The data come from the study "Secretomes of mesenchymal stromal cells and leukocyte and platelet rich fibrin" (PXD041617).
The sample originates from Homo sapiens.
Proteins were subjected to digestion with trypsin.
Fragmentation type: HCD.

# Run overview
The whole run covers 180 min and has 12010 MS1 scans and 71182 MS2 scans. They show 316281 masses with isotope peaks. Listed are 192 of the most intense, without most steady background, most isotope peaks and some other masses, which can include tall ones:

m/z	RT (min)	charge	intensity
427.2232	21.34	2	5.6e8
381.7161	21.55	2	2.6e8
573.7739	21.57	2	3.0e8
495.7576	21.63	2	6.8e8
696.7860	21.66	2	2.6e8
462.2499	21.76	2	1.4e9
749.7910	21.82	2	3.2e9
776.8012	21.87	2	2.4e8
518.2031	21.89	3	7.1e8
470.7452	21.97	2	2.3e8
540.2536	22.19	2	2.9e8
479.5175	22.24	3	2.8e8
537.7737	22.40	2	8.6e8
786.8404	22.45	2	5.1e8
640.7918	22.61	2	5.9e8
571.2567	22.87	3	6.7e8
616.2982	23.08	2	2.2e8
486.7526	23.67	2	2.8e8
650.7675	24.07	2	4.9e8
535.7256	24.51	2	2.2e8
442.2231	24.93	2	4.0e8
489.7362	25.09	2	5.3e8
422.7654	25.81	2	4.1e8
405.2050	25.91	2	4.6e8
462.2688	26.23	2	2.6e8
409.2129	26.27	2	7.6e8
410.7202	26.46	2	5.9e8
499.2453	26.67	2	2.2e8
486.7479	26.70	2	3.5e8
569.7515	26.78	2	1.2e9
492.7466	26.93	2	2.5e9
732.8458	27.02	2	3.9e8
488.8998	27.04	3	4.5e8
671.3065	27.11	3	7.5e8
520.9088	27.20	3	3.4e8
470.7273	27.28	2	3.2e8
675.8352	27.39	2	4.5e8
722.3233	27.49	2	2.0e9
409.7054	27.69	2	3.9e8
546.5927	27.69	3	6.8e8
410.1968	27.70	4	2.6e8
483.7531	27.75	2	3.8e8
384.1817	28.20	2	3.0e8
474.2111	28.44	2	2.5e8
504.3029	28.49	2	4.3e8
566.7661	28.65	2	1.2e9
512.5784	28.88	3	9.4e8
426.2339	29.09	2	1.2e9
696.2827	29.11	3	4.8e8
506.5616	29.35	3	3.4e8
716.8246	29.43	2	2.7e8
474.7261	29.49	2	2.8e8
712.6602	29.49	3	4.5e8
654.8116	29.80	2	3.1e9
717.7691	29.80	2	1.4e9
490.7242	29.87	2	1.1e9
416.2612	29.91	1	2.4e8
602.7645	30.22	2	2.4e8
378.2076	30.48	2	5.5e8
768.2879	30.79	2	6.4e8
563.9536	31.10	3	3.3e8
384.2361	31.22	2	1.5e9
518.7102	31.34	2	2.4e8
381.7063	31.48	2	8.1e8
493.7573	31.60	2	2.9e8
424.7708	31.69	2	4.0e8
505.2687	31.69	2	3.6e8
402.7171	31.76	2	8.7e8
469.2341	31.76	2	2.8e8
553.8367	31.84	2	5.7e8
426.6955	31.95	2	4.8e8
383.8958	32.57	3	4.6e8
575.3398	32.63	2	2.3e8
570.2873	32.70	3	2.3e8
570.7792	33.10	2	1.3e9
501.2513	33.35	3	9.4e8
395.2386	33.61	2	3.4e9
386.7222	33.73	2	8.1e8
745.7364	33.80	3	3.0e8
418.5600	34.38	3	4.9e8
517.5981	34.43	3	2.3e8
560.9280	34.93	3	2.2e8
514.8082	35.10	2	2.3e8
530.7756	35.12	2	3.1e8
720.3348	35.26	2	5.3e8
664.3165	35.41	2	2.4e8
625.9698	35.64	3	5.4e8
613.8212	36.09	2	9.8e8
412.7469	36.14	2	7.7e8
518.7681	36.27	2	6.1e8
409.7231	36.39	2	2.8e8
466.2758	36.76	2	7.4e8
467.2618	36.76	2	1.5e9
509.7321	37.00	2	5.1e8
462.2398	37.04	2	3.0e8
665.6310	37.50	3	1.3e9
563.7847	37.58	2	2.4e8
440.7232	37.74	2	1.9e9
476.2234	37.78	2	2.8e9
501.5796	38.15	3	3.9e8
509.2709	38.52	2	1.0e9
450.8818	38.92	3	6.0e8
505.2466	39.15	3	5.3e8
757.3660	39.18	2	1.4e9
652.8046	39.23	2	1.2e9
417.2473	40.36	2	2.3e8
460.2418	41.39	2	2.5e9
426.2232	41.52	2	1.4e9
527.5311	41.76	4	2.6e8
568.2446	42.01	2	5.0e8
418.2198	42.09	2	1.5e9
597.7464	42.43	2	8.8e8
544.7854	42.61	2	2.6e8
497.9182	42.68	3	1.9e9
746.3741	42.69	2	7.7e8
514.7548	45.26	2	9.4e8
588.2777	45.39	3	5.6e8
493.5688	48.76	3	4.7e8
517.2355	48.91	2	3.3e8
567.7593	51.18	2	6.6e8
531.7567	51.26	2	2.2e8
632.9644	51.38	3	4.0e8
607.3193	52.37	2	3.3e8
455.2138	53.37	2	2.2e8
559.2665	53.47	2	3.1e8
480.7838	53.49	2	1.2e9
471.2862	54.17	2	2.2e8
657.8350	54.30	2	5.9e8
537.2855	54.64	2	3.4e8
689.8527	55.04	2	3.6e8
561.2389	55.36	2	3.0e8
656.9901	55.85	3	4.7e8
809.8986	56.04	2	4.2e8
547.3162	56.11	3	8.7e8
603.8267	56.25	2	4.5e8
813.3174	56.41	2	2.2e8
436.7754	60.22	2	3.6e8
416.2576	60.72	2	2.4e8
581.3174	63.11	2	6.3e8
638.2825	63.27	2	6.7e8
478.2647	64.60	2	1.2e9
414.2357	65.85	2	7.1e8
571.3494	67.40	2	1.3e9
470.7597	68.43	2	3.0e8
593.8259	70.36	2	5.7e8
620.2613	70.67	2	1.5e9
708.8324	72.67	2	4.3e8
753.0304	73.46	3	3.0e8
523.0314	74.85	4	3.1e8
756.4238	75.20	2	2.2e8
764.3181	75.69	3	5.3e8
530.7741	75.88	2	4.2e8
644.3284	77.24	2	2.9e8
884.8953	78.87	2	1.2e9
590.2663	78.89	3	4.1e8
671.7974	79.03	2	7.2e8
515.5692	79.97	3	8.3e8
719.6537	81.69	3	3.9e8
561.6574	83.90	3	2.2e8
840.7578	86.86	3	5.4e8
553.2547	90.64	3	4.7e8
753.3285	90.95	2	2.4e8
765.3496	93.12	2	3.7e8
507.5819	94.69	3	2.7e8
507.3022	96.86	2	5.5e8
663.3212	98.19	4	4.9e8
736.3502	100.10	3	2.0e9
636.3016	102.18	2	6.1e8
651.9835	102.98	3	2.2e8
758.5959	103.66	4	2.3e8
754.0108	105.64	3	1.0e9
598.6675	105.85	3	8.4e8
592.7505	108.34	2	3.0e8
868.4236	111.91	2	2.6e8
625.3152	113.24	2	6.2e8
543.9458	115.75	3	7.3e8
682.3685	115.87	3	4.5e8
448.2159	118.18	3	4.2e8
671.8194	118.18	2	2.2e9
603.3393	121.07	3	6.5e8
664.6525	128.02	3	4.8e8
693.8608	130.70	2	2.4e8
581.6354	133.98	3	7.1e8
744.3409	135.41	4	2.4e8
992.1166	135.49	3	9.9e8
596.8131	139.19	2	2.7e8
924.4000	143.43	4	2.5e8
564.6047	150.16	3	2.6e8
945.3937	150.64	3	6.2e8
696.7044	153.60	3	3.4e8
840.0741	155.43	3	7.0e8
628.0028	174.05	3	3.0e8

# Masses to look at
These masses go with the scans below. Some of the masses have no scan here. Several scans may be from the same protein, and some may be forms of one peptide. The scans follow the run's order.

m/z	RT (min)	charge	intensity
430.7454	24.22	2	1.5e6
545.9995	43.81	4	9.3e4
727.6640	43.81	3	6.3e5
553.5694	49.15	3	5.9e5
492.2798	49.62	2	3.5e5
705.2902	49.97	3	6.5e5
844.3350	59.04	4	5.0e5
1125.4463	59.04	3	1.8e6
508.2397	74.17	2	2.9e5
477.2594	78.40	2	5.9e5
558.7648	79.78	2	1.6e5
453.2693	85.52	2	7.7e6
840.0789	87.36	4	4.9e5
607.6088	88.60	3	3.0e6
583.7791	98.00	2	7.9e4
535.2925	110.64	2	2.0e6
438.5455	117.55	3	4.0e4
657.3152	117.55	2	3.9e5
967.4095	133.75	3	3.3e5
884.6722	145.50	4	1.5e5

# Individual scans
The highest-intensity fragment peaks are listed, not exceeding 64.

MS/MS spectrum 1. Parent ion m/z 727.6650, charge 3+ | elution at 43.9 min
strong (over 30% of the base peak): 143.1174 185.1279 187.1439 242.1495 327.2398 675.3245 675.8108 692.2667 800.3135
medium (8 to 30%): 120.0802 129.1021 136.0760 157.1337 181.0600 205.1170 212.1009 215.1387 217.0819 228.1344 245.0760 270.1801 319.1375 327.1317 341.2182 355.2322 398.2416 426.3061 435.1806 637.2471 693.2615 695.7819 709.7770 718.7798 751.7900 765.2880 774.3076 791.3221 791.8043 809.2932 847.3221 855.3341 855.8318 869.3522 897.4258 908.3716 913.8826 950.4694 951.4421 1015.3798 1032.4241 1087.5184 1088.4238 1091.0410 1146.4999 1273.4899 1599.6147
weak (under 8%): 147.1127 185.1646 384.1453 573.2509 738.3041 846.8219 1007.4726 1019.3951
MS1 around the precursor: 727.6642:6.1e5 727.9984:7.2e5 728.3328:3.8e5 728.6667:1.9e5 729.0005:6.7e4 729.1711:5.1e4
Matched peaks: 319.14 = y2 | 692.27 = y6 | 791.32 = y7 | 1088.42 = y9 | 1273.49 = y11 | 637.25 = y11 2+ | 751.79 = y13 2+ | 1599.61 = y14 | 800.31 = y14 2+ | 913.88 = y16 2+ | 185.13 = b2 | 242.15 = b3 | 355.23 = b4 | 774.31 = y7-NH3 | 791.80 = y14-NH3 2+ | 855.33 = y15-H2O 2+ | 855.83 = y15-NH3 2+ | 157.13 = a2 | 327.24 = a4 | 212.10 = internal PN | 228.13 = internal VQ | 270.18 = internal GIV | 327.13 = internal PND | 341.22 = internal IVQ | 398.24 = internal GIVQ | 136.08 = imm(Y)
First choice: LAGIVQPNDGQC[+57.0215]HVGSDNHY, 0.99

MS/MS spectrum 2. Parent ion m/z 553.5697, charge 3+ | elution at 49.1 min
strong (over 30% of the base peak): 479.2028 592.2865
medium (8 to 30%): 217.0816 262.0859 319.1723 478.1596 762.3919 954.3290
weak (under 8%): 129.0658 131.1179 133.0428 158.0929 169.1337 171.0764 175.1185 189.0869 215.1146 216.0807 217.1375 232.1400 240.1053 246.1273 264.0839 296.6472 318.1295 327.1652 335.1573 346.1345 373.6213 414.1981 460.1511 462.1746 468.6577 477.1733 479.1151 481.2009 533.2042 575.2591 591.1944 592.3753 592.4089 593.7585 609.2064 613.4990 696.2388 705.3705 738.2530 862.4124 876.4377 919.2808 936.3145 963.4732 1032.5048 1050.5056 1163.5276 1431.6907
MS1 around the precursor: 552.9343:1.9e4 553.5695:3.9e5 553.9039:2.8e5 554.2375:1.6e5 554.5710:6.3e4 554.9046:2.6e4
Matched peaks: 175.12 = y1 | 232.14 = y2 | 319.17 = y3 | 479.20 = y4 | 240.11 = y4 2+ | 592.29 = y5 | 296.65 = y5 2+ | 705.37 = y6 | 762.39 = y7 | 876.44 = y8 | 963.47 = y9 | 1050.51 = y10 | 217.08 = b2 | 318.13 = b3 | 478.16 = b4 | 609.21 = b5 | 696.24 = b6 | 954.33 = b9 | 158.09 = y1-NH3 | 215.11 = y2-NH3 | 462.17 = y4-NH3 | 575.26 = y5-NH3 | 1163.53 = y11-H2O | 460.15 = b4-H2O | 591.19 = b5-H2O | 936.31 = b9-H2O | 189.09 = a2 | 262.09 = internal TC[+57.0215] | 346.13 = internal SSNG | 133.04 = imm(C(cam))
First choice: TDTC[+57.0215]MSSNGLLC[+57.0215]SGR, 0.99

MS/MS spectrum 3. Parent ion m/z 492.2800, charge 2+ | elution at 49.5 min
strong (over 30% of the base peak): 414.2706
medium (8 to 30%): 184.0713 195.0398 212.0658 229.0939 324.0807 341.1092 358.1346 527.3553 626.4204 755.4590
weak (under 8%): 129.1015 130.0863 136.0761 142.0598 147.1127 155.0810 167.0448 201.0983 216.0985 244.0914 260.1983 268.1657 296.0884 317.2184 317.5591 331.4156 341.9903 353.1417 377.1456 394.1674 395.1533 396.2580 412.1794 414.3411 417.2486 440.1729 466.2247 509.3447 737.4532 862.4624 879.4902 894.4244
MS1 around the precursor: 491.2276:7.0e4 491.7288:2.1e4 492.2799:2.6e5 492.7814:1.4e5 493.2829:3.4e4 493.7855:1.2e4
Matched peaks: 147.11 = y1 | 260.20 = y2 | 317.22 = y3 | 414.27 = y4 | 527.36 = y5 | 626.42 = y6 | 755.46 = y7 | 229.09 = b2 | 358.13 = b3 | 129.10 = y1-H2O | 130.09 = y1-NH3 | 396.26 = y4-H2O | 737.45 = y7-H2O | 212.07 = b2-NH3 | 341.11 = b3-NH3 | 440.17 = b4-NH3 | 201.10 = a2 | 155.08 = internal PG | 216.10 = internal NE-CO | 244.09 = internal NE | 268.17 = internal IPG
First choice: NNEVIPGLK, 0.99

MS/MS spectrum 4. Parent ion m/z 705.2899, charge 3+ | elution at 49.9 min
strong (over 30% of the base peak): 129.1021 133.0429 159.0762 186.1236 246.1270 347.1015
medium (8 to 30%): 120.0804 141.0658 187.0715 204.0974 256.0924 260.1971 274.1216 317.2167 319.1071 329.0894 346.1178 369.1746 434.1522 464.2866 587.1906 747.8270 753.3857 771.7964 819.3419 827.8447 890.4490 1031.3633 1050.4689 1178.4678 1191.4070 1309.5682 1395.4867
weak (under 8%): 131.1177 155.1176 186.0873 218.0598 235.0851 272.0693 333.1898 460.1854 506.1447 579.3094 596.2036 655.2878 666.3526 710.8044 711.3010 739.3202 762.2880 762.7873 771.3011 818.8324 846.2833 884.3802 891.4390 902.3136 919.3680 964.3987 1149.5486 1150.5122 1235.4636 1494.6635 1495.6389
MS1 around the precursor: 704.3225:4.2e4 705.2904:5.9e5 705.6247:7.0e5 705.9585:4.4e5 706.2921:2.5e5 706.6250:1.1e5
Matched peaks: 260.20 = y2 | 317.22 = y3 | 464.29 = y4 | 579.31 = y5 | 666.35 = y6 | 753.39 = y7 | 890.45 = y8 | 1050.47 = y9 | 1149.55 = y10 | 1309.57 = y11 | 655.29 = y11 2+ | 1494.66 = y13 | 747.83 = y13 2+ | 827.84 = y14 2+ | 884.38 = y15 2+ | 964.40 = y16 2+ | 187.07 = b2 | 347.10 = b3 | 460.19 = b4 | 710.80 = y12-NH3 2+ | 739.32 = y13-NH3 2+ | 818.83 = y14-H2O 2+ | 819.34 = y14-NH3 2+ | 329.09 = b3-H2O | 159.08 = a2 | 319.11 = a3 | 186.09 = internal GQ | 186.12 = internal GK | 218.06 = internal C[+57.0215]G | 246.13 = internal C[+57.0215]L-CO | 274.12 = internal C[+57.0215]L | 333.19 = internal FGK | 346.12 = internal C[+57.0215]GQ | 434.15 = internal C[+57.0215]LC[+57.0215] | 120.08 = imm(F) | 133.04 = imm(C(cam)) | 711.30 = y12-NH3 2+ iso1
First choice: GEC[+57.0215]LC[+57.0215]GQC[+57.0215]VC[+57.0215]HSSDFGKI, 0.99

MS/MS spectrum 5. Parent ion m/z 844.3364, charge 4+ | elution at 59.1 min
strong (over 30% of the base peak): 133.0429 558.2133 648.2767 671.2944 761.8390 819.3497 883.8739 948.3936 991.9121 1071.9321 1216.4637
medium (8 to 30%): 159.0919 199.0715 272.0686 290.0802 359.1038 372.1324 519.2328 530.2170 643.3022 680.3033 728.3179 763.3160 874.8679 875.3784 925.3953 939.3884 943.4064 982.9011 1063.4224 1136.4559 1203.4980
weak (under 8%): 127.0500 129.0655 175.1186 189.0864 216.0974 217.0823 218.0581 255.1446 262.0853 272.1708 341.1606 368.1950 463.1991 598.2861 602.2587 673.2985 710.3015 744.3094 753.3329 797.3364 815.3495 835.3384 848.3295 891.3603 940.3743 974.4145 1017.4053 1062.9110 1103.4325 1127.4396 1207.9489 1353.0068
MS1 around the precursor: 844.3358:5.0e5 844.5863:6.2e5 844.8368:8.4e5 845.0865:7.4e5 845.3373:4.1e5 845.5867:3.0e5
Matched peaks: 175.12 = y1 | 272.17 = y2 | 519.23 = y4 | 648.28 = y5 | 891.36 = y7 | 1203.50 = y10 | 602.26 = y10 2+ | 680.30 = y11 2+ | 761.84 = y12 2+ | 819.35 = y13 2+ | 883.87 = y14 2+ | 948.39 = y15 2+ | 991.91 = y16 2+ | 1071.93 = y17 2+ | 1136.46 = y18 2+ | 1216.46 = y19 2+ | 218.06 = b2 | 372.13 = b4 | 558.21 = b5 | 671.29 = b6 | 728.32 = b7 | 815.35 = b8 | 943.41 = b9 | 1103.43 = b10 | 255.14 = y2-NH3 | 753.33 = y12-NH3 2+ | 874.87 = y14-H2O 2+ | 939.39 = y15-H2O 2+ | 982.90 = y16-H2O 2+ | 1062.91 = y17-H2O 2+ | 1063.42 = y17-NH3 2+ | 1127.44 = y18-H2O 2+ | 1207.95 = y19-NH3 2+ | 710.30 = b7-H2O | 797.34 = b8-H2O | 925.40 = b9-H2O | 133.04 = a1 | 530.22 = a5 | 643.30 = a6 | 189.09 = internal SE-CO | 199.07 = internal SE-H2O | 216.10 = internal SQ | 217.08 = internal SE | 262.09 = internal C[+57.0215]E-CO | 272.07 = internal C[+57.0215]E-H2O | 290.08 = internal C[+57.0215]E | 341.16 = internal PGW | 159.09 = imm(W)
First choice: C[+57.0215]GPGWLGSQC[+57.0215]EC[+57.0215]SEEDYRPSQQDEC[+57.0215]SPR, 0.99

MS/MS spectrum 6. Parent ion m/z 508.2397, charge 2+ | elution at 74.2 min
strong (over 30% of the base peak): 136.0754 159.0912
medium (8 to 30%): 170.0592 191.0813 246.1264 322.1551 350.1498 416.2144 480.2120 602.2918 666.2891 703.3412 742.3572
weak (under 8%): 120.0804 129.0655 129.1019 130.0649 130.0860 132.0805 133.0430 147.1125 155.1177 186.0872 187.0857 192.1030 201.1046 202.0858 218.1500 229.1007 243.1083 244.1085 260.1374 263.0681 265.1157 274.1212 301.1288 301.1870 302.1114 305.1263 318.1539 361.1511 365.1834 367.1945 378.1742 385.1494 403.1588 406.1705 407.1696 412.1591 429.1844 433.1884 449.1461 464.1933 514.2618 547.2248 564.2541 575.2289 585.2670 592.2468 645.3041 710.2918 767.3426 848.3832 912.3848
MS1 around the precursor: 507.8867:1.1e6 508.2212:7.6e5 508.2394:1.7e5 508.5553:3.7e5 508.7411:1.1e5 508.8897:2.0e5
Matched peaks: 147.11 = y1 | 367.19 = y3 | 514.26 = y4 | 645.30 = y5 | 742.36 = y6 | 274.12 = b2 | 129.10 = y1-H2O | 130.09 = y1-NH3 | 133.04 = a1 | 246.13 = a2 | 433.19 = internal PMFG | 120.08 = imm(F) | 136.08 = imm(Y)
First choice: C[+57.0215]LPMFGYK, 0.75

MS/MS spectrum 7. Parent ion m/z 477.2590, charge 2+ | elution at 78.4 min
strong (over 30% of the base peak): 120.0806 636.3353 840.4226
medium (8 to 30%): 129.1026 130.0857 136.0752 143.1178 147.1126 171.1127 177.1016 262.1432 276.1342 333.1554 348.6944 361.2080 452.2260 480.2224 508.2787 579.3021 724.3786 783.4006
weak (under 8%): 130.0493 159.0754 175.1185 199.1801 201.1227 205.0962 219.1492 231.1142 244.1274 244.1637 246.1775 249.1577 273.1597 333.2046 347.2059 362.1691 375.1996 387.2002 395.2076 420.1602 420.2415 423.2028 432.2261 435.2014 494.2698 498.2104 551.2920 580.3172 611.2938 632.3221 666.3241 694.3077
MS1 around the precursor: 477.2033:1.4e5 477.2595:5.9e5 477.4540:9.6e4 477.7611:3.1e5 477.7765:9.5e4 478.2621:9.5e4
Matched peaks: 147.11 = y1 | 262.14 = y2 | 361.21 = y3 | 508.28 = y4 | 636.34 = y6 | 783.40 = y7 | 840.42 = y8 | 171.11 = b2 | 375.20 = b4 | 129.10 = y1-H2O | 130.09 = y1-NH3 | 244.13 = y2-H2O | 143.12 = a2 | 347.21 = a4 | 177.10 = internal GF-CO | 205.10 = internal GF | 276.13 = internal FGA | 333.16 = internal GFGA | 362.17 = internal FVD | 423.20 = internal FGAF | 120.08 = imm(F)
First choice: IGFGAFVDK, 0.99

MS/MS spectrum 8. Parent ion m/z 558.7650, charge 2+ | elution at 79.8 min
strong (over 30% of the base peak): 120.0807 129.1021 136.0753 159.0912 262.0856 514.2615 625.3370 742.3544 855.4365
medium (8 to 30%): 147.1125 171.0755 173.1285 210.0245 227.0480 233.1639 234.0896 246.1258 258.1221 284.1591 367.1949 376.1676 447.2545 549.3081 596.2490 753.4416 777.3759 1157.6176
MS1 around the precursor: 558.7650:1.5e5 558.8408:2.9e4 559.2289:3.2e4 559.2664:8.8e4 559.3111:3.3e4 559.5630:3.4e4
Matched peaks: 147.11 = y1 | 367.19 = y3 | 514.26 = y4 | 742.35 = y6 | 855.44 = y7 | 262.09 = b2 | 129.10 = y1-H2O | 234.09 = a2 | 376.17 = internal PMF | 596.25 = internal PMFGY | 120.08 = imm(F) | 136.08 = imm(Y)
First choice: TC[+57.0215]LPMFGYK, 0.99

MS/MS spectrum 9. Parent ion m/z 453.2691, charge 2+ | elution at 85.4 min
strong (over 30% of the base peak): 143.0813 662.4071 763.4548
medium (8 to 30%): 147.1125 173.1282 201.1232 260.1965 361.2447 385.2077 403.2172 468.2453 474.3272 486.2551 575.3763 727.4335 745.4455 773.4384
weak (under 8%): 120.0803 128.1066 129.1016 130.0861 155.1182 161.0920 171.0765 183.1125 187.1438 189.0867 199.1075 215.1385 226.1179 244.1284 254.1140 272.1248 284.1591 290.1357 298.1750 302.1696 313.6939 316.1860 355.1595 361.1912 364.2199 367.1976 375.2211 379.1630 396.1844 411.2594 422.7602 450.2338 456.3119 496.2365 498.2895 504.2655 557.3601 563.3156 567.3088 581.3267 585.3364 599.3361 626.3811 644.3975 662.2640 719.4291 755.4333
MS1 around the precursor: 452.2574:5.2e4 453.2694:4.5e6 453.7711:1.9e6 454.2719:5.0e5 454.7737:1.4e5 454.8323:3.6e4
Matched peaks: no assignments
First choice: no confident match

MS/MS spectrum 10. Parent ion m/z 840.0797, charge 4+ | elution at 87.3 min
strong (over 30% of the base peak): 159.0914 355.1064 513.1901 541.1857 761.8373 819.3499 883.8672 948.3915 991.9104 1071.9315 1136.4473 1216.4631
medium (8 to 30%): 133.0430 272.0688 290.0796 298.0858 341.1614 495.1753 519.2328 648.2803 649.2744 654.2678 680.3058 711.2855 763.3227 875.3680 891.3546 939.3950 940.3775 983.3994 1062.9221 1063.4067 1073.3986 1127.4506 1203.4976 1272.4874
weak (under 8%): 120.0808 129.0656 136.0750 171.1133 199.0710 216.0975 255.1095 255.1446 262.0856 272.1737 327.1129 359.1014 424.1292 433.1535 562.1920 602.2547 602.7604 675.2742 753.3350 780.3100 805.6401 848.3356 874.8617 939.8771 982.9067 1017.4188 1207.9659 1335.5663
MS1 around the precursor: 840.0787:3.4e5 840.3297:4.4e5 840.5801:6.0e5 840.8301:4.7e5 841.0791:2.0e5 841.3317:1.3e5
Compared with scan 5, the neutral mass is about 17.03 Da lighter. The peaks in common include scan 5's y12 2+, y13 2+, y14 2+, y15 2+, y16 2+, y17 2+, y18 2+ and y19 2+. Moved by the same mass: scan 5's b4 to 355.11, b5 to 541.19, b6 to 654.27, b7 to 711.29.
Matched peaks: 272.17 = y2 | 519.23 = y4 | 648.28 = y5 | 891.35 = y7 | 1203.50 = y10 | 602.25 = y10 2+ | 680.31 = y11 2+ | 761.84 = y12 2+ | 819.35 = y13 2+ | 883.87 = y14 2+ | 948.39 = y15 2+ | 991.91 = y16 2+ | 1071.93 = y17 2+ | 1136.45 = y18 2+ | 1216.46 = y19 2+ | 298.09 = b3 | 355.11 = b4 | 541.19 = b5 | 654.27 = b6 | 711.29 = b7 | 255.14 = y2-NH3 | 874.86 = y14-H2O 2+ | 875.37 = y14-NH3 2+ | 939.40 = y15-H2O 2+ | 939.88 = y15-NH3 2+ | 982.91 = y16-H2O 2+ | 983.40 = y16-NH3 2+ | 1062.92 = y17-H2O 2+ | 1063.41 = y17-NH3 2+ | 1127.45 = y18-H2O 2+ | 780.31 = b8-H2O | 327.11 = a4 | 513.19 = a5 | 171.11 = internal LG | 216.10 = internal SQ | 262.09 = internal C[+57.0215]E-CO | 272.07 = internal C[+57.0215]E-H2O | 290.08 = internal C[+57.0215]E | 341.16 = internal PGW | 133.04 = imm(C(cam)) | 136.08 = imm(Y) | 159.09 = imm(W) | 602.76 = y10 2+ iso1 | 940.38 = y15-NH3 2+ iso1
First choice: C[+39.9949]GPGWLGSQC[+57.0215]EC[+57.0215]SEEDYRPSQQDEC[+57.0215]SPR, 0.70

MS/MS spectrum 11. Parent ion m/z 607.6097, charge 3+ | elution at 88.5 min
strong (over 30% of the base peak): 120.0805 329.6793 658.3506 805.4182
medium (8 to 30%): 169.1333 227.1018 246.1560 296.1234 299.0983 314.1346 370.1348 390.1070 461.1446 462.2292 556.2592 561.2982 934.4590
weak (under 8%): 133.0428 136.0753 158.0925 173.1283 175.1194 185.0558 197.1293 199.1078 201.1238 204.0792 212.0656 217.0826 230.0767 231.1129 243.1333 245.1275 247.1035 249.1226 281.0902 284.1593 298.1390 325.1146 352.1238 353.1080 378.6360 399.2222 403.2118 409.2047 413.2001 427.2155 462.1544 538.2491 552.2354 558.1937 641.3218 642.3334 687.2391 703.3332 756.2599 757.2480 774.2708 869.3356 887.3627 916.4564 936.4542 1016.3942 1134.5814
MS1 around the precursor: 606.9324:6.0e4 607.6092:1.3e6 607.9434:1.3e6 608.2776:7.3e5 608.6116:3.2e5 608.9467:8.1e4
Matched peaks: 175.12 = y1 | 246.16 = y2 | 462.23 = y4 | 561.30 = y5 | 658.35 = y6 | 329.68 = y6 2+ | 805.42 = y7 | 403.21 = y7 2+ | 934.46 = y8 | 1134.58 = y10 | 230.08 = b2 | 390.11 = b3 | 461.14 = b4 | 558.19 = b5 | 687.24 = b6 | 774.27 = b7 | 887.36 = b8 | 1016.39 = b9 | 158.09 = y1-NH3 | 641.32 = y6-NH3 | 916.46 = y8-H2O | 212.07 = b2-H2O | 756.26 = b7-H2O | 757.25 = b7-NH3 | 169.13 = internal PV-CO | 173.13 = internal SI-CO | 197.13 = internal PV | 199.11 = internal PE-CO | 201.12 = internal SI | 217.08 = internal ES | 227.10 = internal PE | 243.13 = internal IE | 245.13 = internal FP | 284.16 = internal PVS | 296.12 = internal PES-H2O | 298.14 = internal APE | 314.13 = internal PES | 413.20 = internal PVSE | 427.22 = internal PESI | 556.26 = internal PESIE | 703.33 = internal PESIEF | 120.08 = imm(F) | 133.04 = imm(C(cam))
First choice: DNC[+57.0215]APESIEFPVSEAR, 0.99

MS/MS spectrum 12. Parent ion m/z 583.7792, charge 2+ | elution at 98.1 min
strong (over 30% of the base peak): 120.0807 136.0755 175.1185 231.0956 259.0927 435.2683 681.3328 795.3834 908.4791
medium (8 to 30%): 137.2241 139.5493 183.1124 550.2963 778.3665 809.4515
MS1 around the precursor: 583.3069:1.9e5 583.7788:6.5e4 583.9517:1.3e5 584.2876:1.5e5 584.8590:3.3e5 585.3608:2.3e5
Matched peaks: 175.12 = y1 | 435.27 = y3 | 550.30 = y4 | 681.33 = y5 | 795.38 = y6 | 908.48 = y7 | 259.09 = b2 | 778.37 = y6-NH3 | 231.10 = a2 | 120.08 = imm(F)
First choice: EELNMDLFR, 0.99

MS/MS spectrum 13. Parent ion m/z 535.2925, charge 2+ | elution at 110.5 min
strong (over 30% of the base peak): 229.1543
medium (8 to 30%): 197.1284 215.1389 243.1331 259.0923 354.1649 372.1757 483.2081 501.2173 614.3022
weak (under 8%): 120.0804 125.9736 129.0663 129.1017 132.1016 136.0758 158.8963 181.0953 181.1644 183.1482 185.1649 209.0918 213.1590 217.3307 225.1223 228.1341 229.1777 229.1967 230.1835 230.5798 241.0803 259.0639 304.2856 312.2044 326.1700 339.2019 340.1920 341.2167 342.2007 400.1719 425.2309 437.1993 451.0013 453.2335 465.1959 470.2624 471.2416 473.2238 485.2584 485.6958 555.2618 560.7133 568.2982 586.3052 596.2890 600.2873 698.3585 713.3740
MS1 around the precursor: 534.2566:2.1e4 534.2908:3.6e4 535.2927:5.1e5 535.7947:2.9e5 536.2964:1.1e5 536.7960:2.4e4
Matched peaks: 132.10 = y1 | 229.15 = y2 | 243.13 = b2 | 372.18 = b3 | 501.22 = b4 | 614.30 = b5 | 713.37 = b6 | 339.20 = y3-H2O | 225.12 = b2-H2O | 354.16 = b3-H2O | 483.21 = b4-H2O | 596.29 = b5-H2O | 215.14 = a2 | 473.22 = a4 | 586.31 = a5 | 185.16 = internal IV-CO | 213.16 = internal IV | 228.13 = internal VQ | 241.08 = internal EE-H2O | 259.09 = internal EE | 341.22 = internal IVQ | 342.20 = internal EIV | 470.26 = internal EIVQ | 471.24 = internal EEIV | 485.26 = internal LEEI
First choice: ELEEIVQPI, 0.99

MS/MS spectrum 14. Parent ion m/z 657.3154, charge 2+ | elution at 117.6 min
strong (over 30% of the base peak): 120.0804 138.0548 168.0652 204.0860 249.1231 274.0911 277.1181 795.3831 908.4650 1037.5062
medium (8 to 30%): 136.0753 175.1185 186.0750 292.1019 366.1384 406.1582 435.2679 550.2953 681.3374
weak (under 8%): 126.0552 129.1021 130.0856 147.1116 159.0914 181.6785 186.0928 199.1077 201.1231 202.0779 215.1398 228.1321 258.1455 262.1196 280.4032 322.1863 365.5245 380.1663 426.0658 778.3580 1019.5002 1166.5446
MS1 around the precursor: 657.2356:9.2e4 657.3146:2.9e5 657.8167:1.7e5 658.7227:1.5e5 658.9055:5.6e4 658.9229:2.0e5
Relative to scan 12, this peptide measures about 147.07 Da heavier. Shared peaks include that scan's y1, y3, y4, y5, y6 and y7. Shifted by that mass: that scan's b2 to 406.16 (b3 here).
Matched peaks: 175.12 = y1 | 322.19 = y2 | 435.27 = y3 | 550.30 = y4 | 681.34 = y5 | 795.38 = y6 | 908.47 = y7 | 1037.51 = y8 | 1166.54 = y9 | 277.12 = b2 | 406.16 = b3 | 778.36 = y6-NH3 | 1019.50 = y8-H2O | 249.12 = a2 | 228.13 = internal LN | 120.08 = imm(F)
First choice: FEELNMDLFR, 0.99

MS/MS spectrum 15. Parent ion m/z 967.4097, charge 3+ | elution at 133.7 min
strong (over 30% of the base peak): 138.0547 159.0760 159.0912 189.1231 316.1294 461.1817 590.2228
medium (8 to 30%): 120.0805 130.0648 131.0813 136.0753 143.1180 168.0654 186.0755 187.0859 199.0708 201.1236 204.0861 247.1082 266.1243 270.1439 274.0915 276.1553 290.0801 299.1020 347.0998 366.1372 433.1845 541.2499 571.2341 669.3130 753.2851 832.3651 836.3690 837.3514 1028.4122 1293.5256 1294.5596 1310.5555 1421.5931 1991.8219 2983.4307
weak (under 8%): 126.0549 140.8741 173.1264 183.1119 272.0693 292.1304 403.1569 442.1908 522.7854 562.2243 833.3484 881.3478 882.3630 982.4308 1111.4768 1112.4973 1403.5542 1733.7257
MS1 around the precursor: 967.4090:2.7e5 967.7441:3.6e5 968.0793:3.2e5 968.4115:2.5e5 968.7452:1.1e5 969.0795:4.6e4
Matched peaks: no assignments
First choice: unassigned

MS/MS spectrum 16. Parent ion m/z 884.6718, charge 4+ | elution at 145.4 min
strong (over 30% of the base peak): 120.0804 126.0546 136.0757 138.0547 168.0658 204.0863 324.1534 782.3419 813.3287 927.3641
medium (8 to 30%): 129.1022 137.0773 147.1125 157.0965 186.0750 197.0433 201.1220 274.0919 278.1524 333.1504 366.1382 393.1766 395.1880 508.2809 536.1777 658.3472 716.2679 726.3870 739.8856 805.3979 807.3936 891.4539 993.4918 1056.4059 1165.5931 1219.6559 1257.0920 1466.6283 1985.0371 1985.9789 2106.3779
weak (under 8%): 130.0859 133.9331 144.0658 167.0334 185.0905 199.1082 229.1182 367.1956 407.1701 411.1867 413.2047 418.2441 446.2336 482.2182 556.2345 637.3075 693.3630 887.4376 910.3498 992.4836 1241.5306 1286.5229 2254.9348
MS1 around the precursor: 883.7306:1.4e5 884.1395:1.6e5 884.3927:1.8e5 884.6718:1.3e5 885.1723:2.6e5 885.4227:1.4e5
Matched peaks: 147.11 = y1 | 278.15 = y2 | 393.18 = y3 | 556.23 = y4 | 716.27 = y5 | 813.33 = y6 | 407.17 = y6 2+ | 927.36 = y7 | 1056.41 = y8 | 1466.63 = y12 | 782.34 = y13 2+ | 446.23 = b5 | 807.39 = b8 | 658.35 = b13 2+ | 739.89 = b14 2+ | 805.40 = b15 2+ | 129.10 = y1-H2O | 130.09 = y1-NH3 | 910.35 = y7-NH3 | 418.24 = a5 | 324.15 = internal PPE | 395.19 = internal PPEA | 411.19 = internal SPPE | 536.18 = internal PC[+57.0215]YD | 120.08 = imm(F) | 136.08 = imm(Y) | 137.08 = imm(Y) iso1
First choice: IGFGAFVDKPVSPYMYISPPEALENPC[+57.0215]YDMK, 0.99

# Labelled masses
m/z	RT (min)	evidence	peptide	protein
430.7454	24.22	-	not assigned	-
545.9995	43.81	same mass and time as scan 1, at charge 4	LAGIVQPNDGQC[+57.0215]HVGSDNHY	ITGB3
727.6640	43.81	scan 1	LAGIVQPNDGQC[+57.0215]HVGSDNHY	ITGB3
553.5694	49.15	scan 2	TDTC[+57.0215]MSSNGLLC[+57.0215]SGR	ITGB3
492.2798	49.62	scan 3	NNEVIPGLK	ITGB3
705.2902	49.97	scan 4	GEC[+57.0215]LC[+57.0215]GQC[+57.0215]VC[+57.0215]HSSDFGKI	ITGB3
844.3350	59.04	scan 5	C[+57.0215]GPGWLGSQC[+57.0215]EC[+57.0215]SEEDYRPSQQDEC[+57.0215]SPR	ITGB3
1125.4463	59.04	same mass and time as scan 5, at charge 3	C[+57.0215]GPGWLGSQC[+57.0215]EC[+57.0215]SEEDYRPSQQDEC[+57.0215]SPR	ITGB3
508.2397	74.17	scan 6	C[+57.0215]LPMFGYK (uncertain)	ITGB3, if the peptide is right
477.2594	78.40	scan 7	IGFGAFVDK	ITGB3
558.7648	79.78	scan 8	TC[+57.0215]LPMFGYK	ITGB3
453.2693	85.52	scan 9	not assigned	-
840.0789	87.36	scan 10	C[+39.9949]GPGWLGSQC[+57.0215]EC[+57.0215]SEEDYRPSQQDEC[+57.0215]SPR (uncertain)	ITGB3, if the peptide is right
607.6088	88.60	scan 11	DNC[+57.0215]APESIEFPVSEAR	ITGB3
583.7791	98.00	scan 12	EELNMDLFR	HSPA5
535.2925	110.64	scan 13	ELEEIVQPI	HSPA5
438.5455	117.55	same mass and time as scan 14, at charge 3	FEELNMDLFR	HSPA5
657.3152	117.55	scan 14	FEELNMDLFR	HSPA5
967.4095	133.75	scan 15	not assigned	-
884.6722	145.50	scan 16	IGFGAFVDKPVSPYMYISPPEALENPC[+57.0215]YDMK	ITGB3

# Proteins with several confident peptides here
- Scans 1, 2, 3, 4, 5, 7, 8, 11 and 16: 9 peptides of Integrin beta-3 (ITGB3, P05106). These scans cover residues 73-88, 177-207, 209-217, 288-307, 402-410, 488-515, 525-542 and 590-604 of its 788 residues. Scans 6 and 10 may belong here too.
- Scans 12, 13 and 14: 3 peptides of Endoplasmic reticulum chaperone BiP (HSPA5, P11021). These scans cover residues 327-336 and 622-630 of its 654 residues.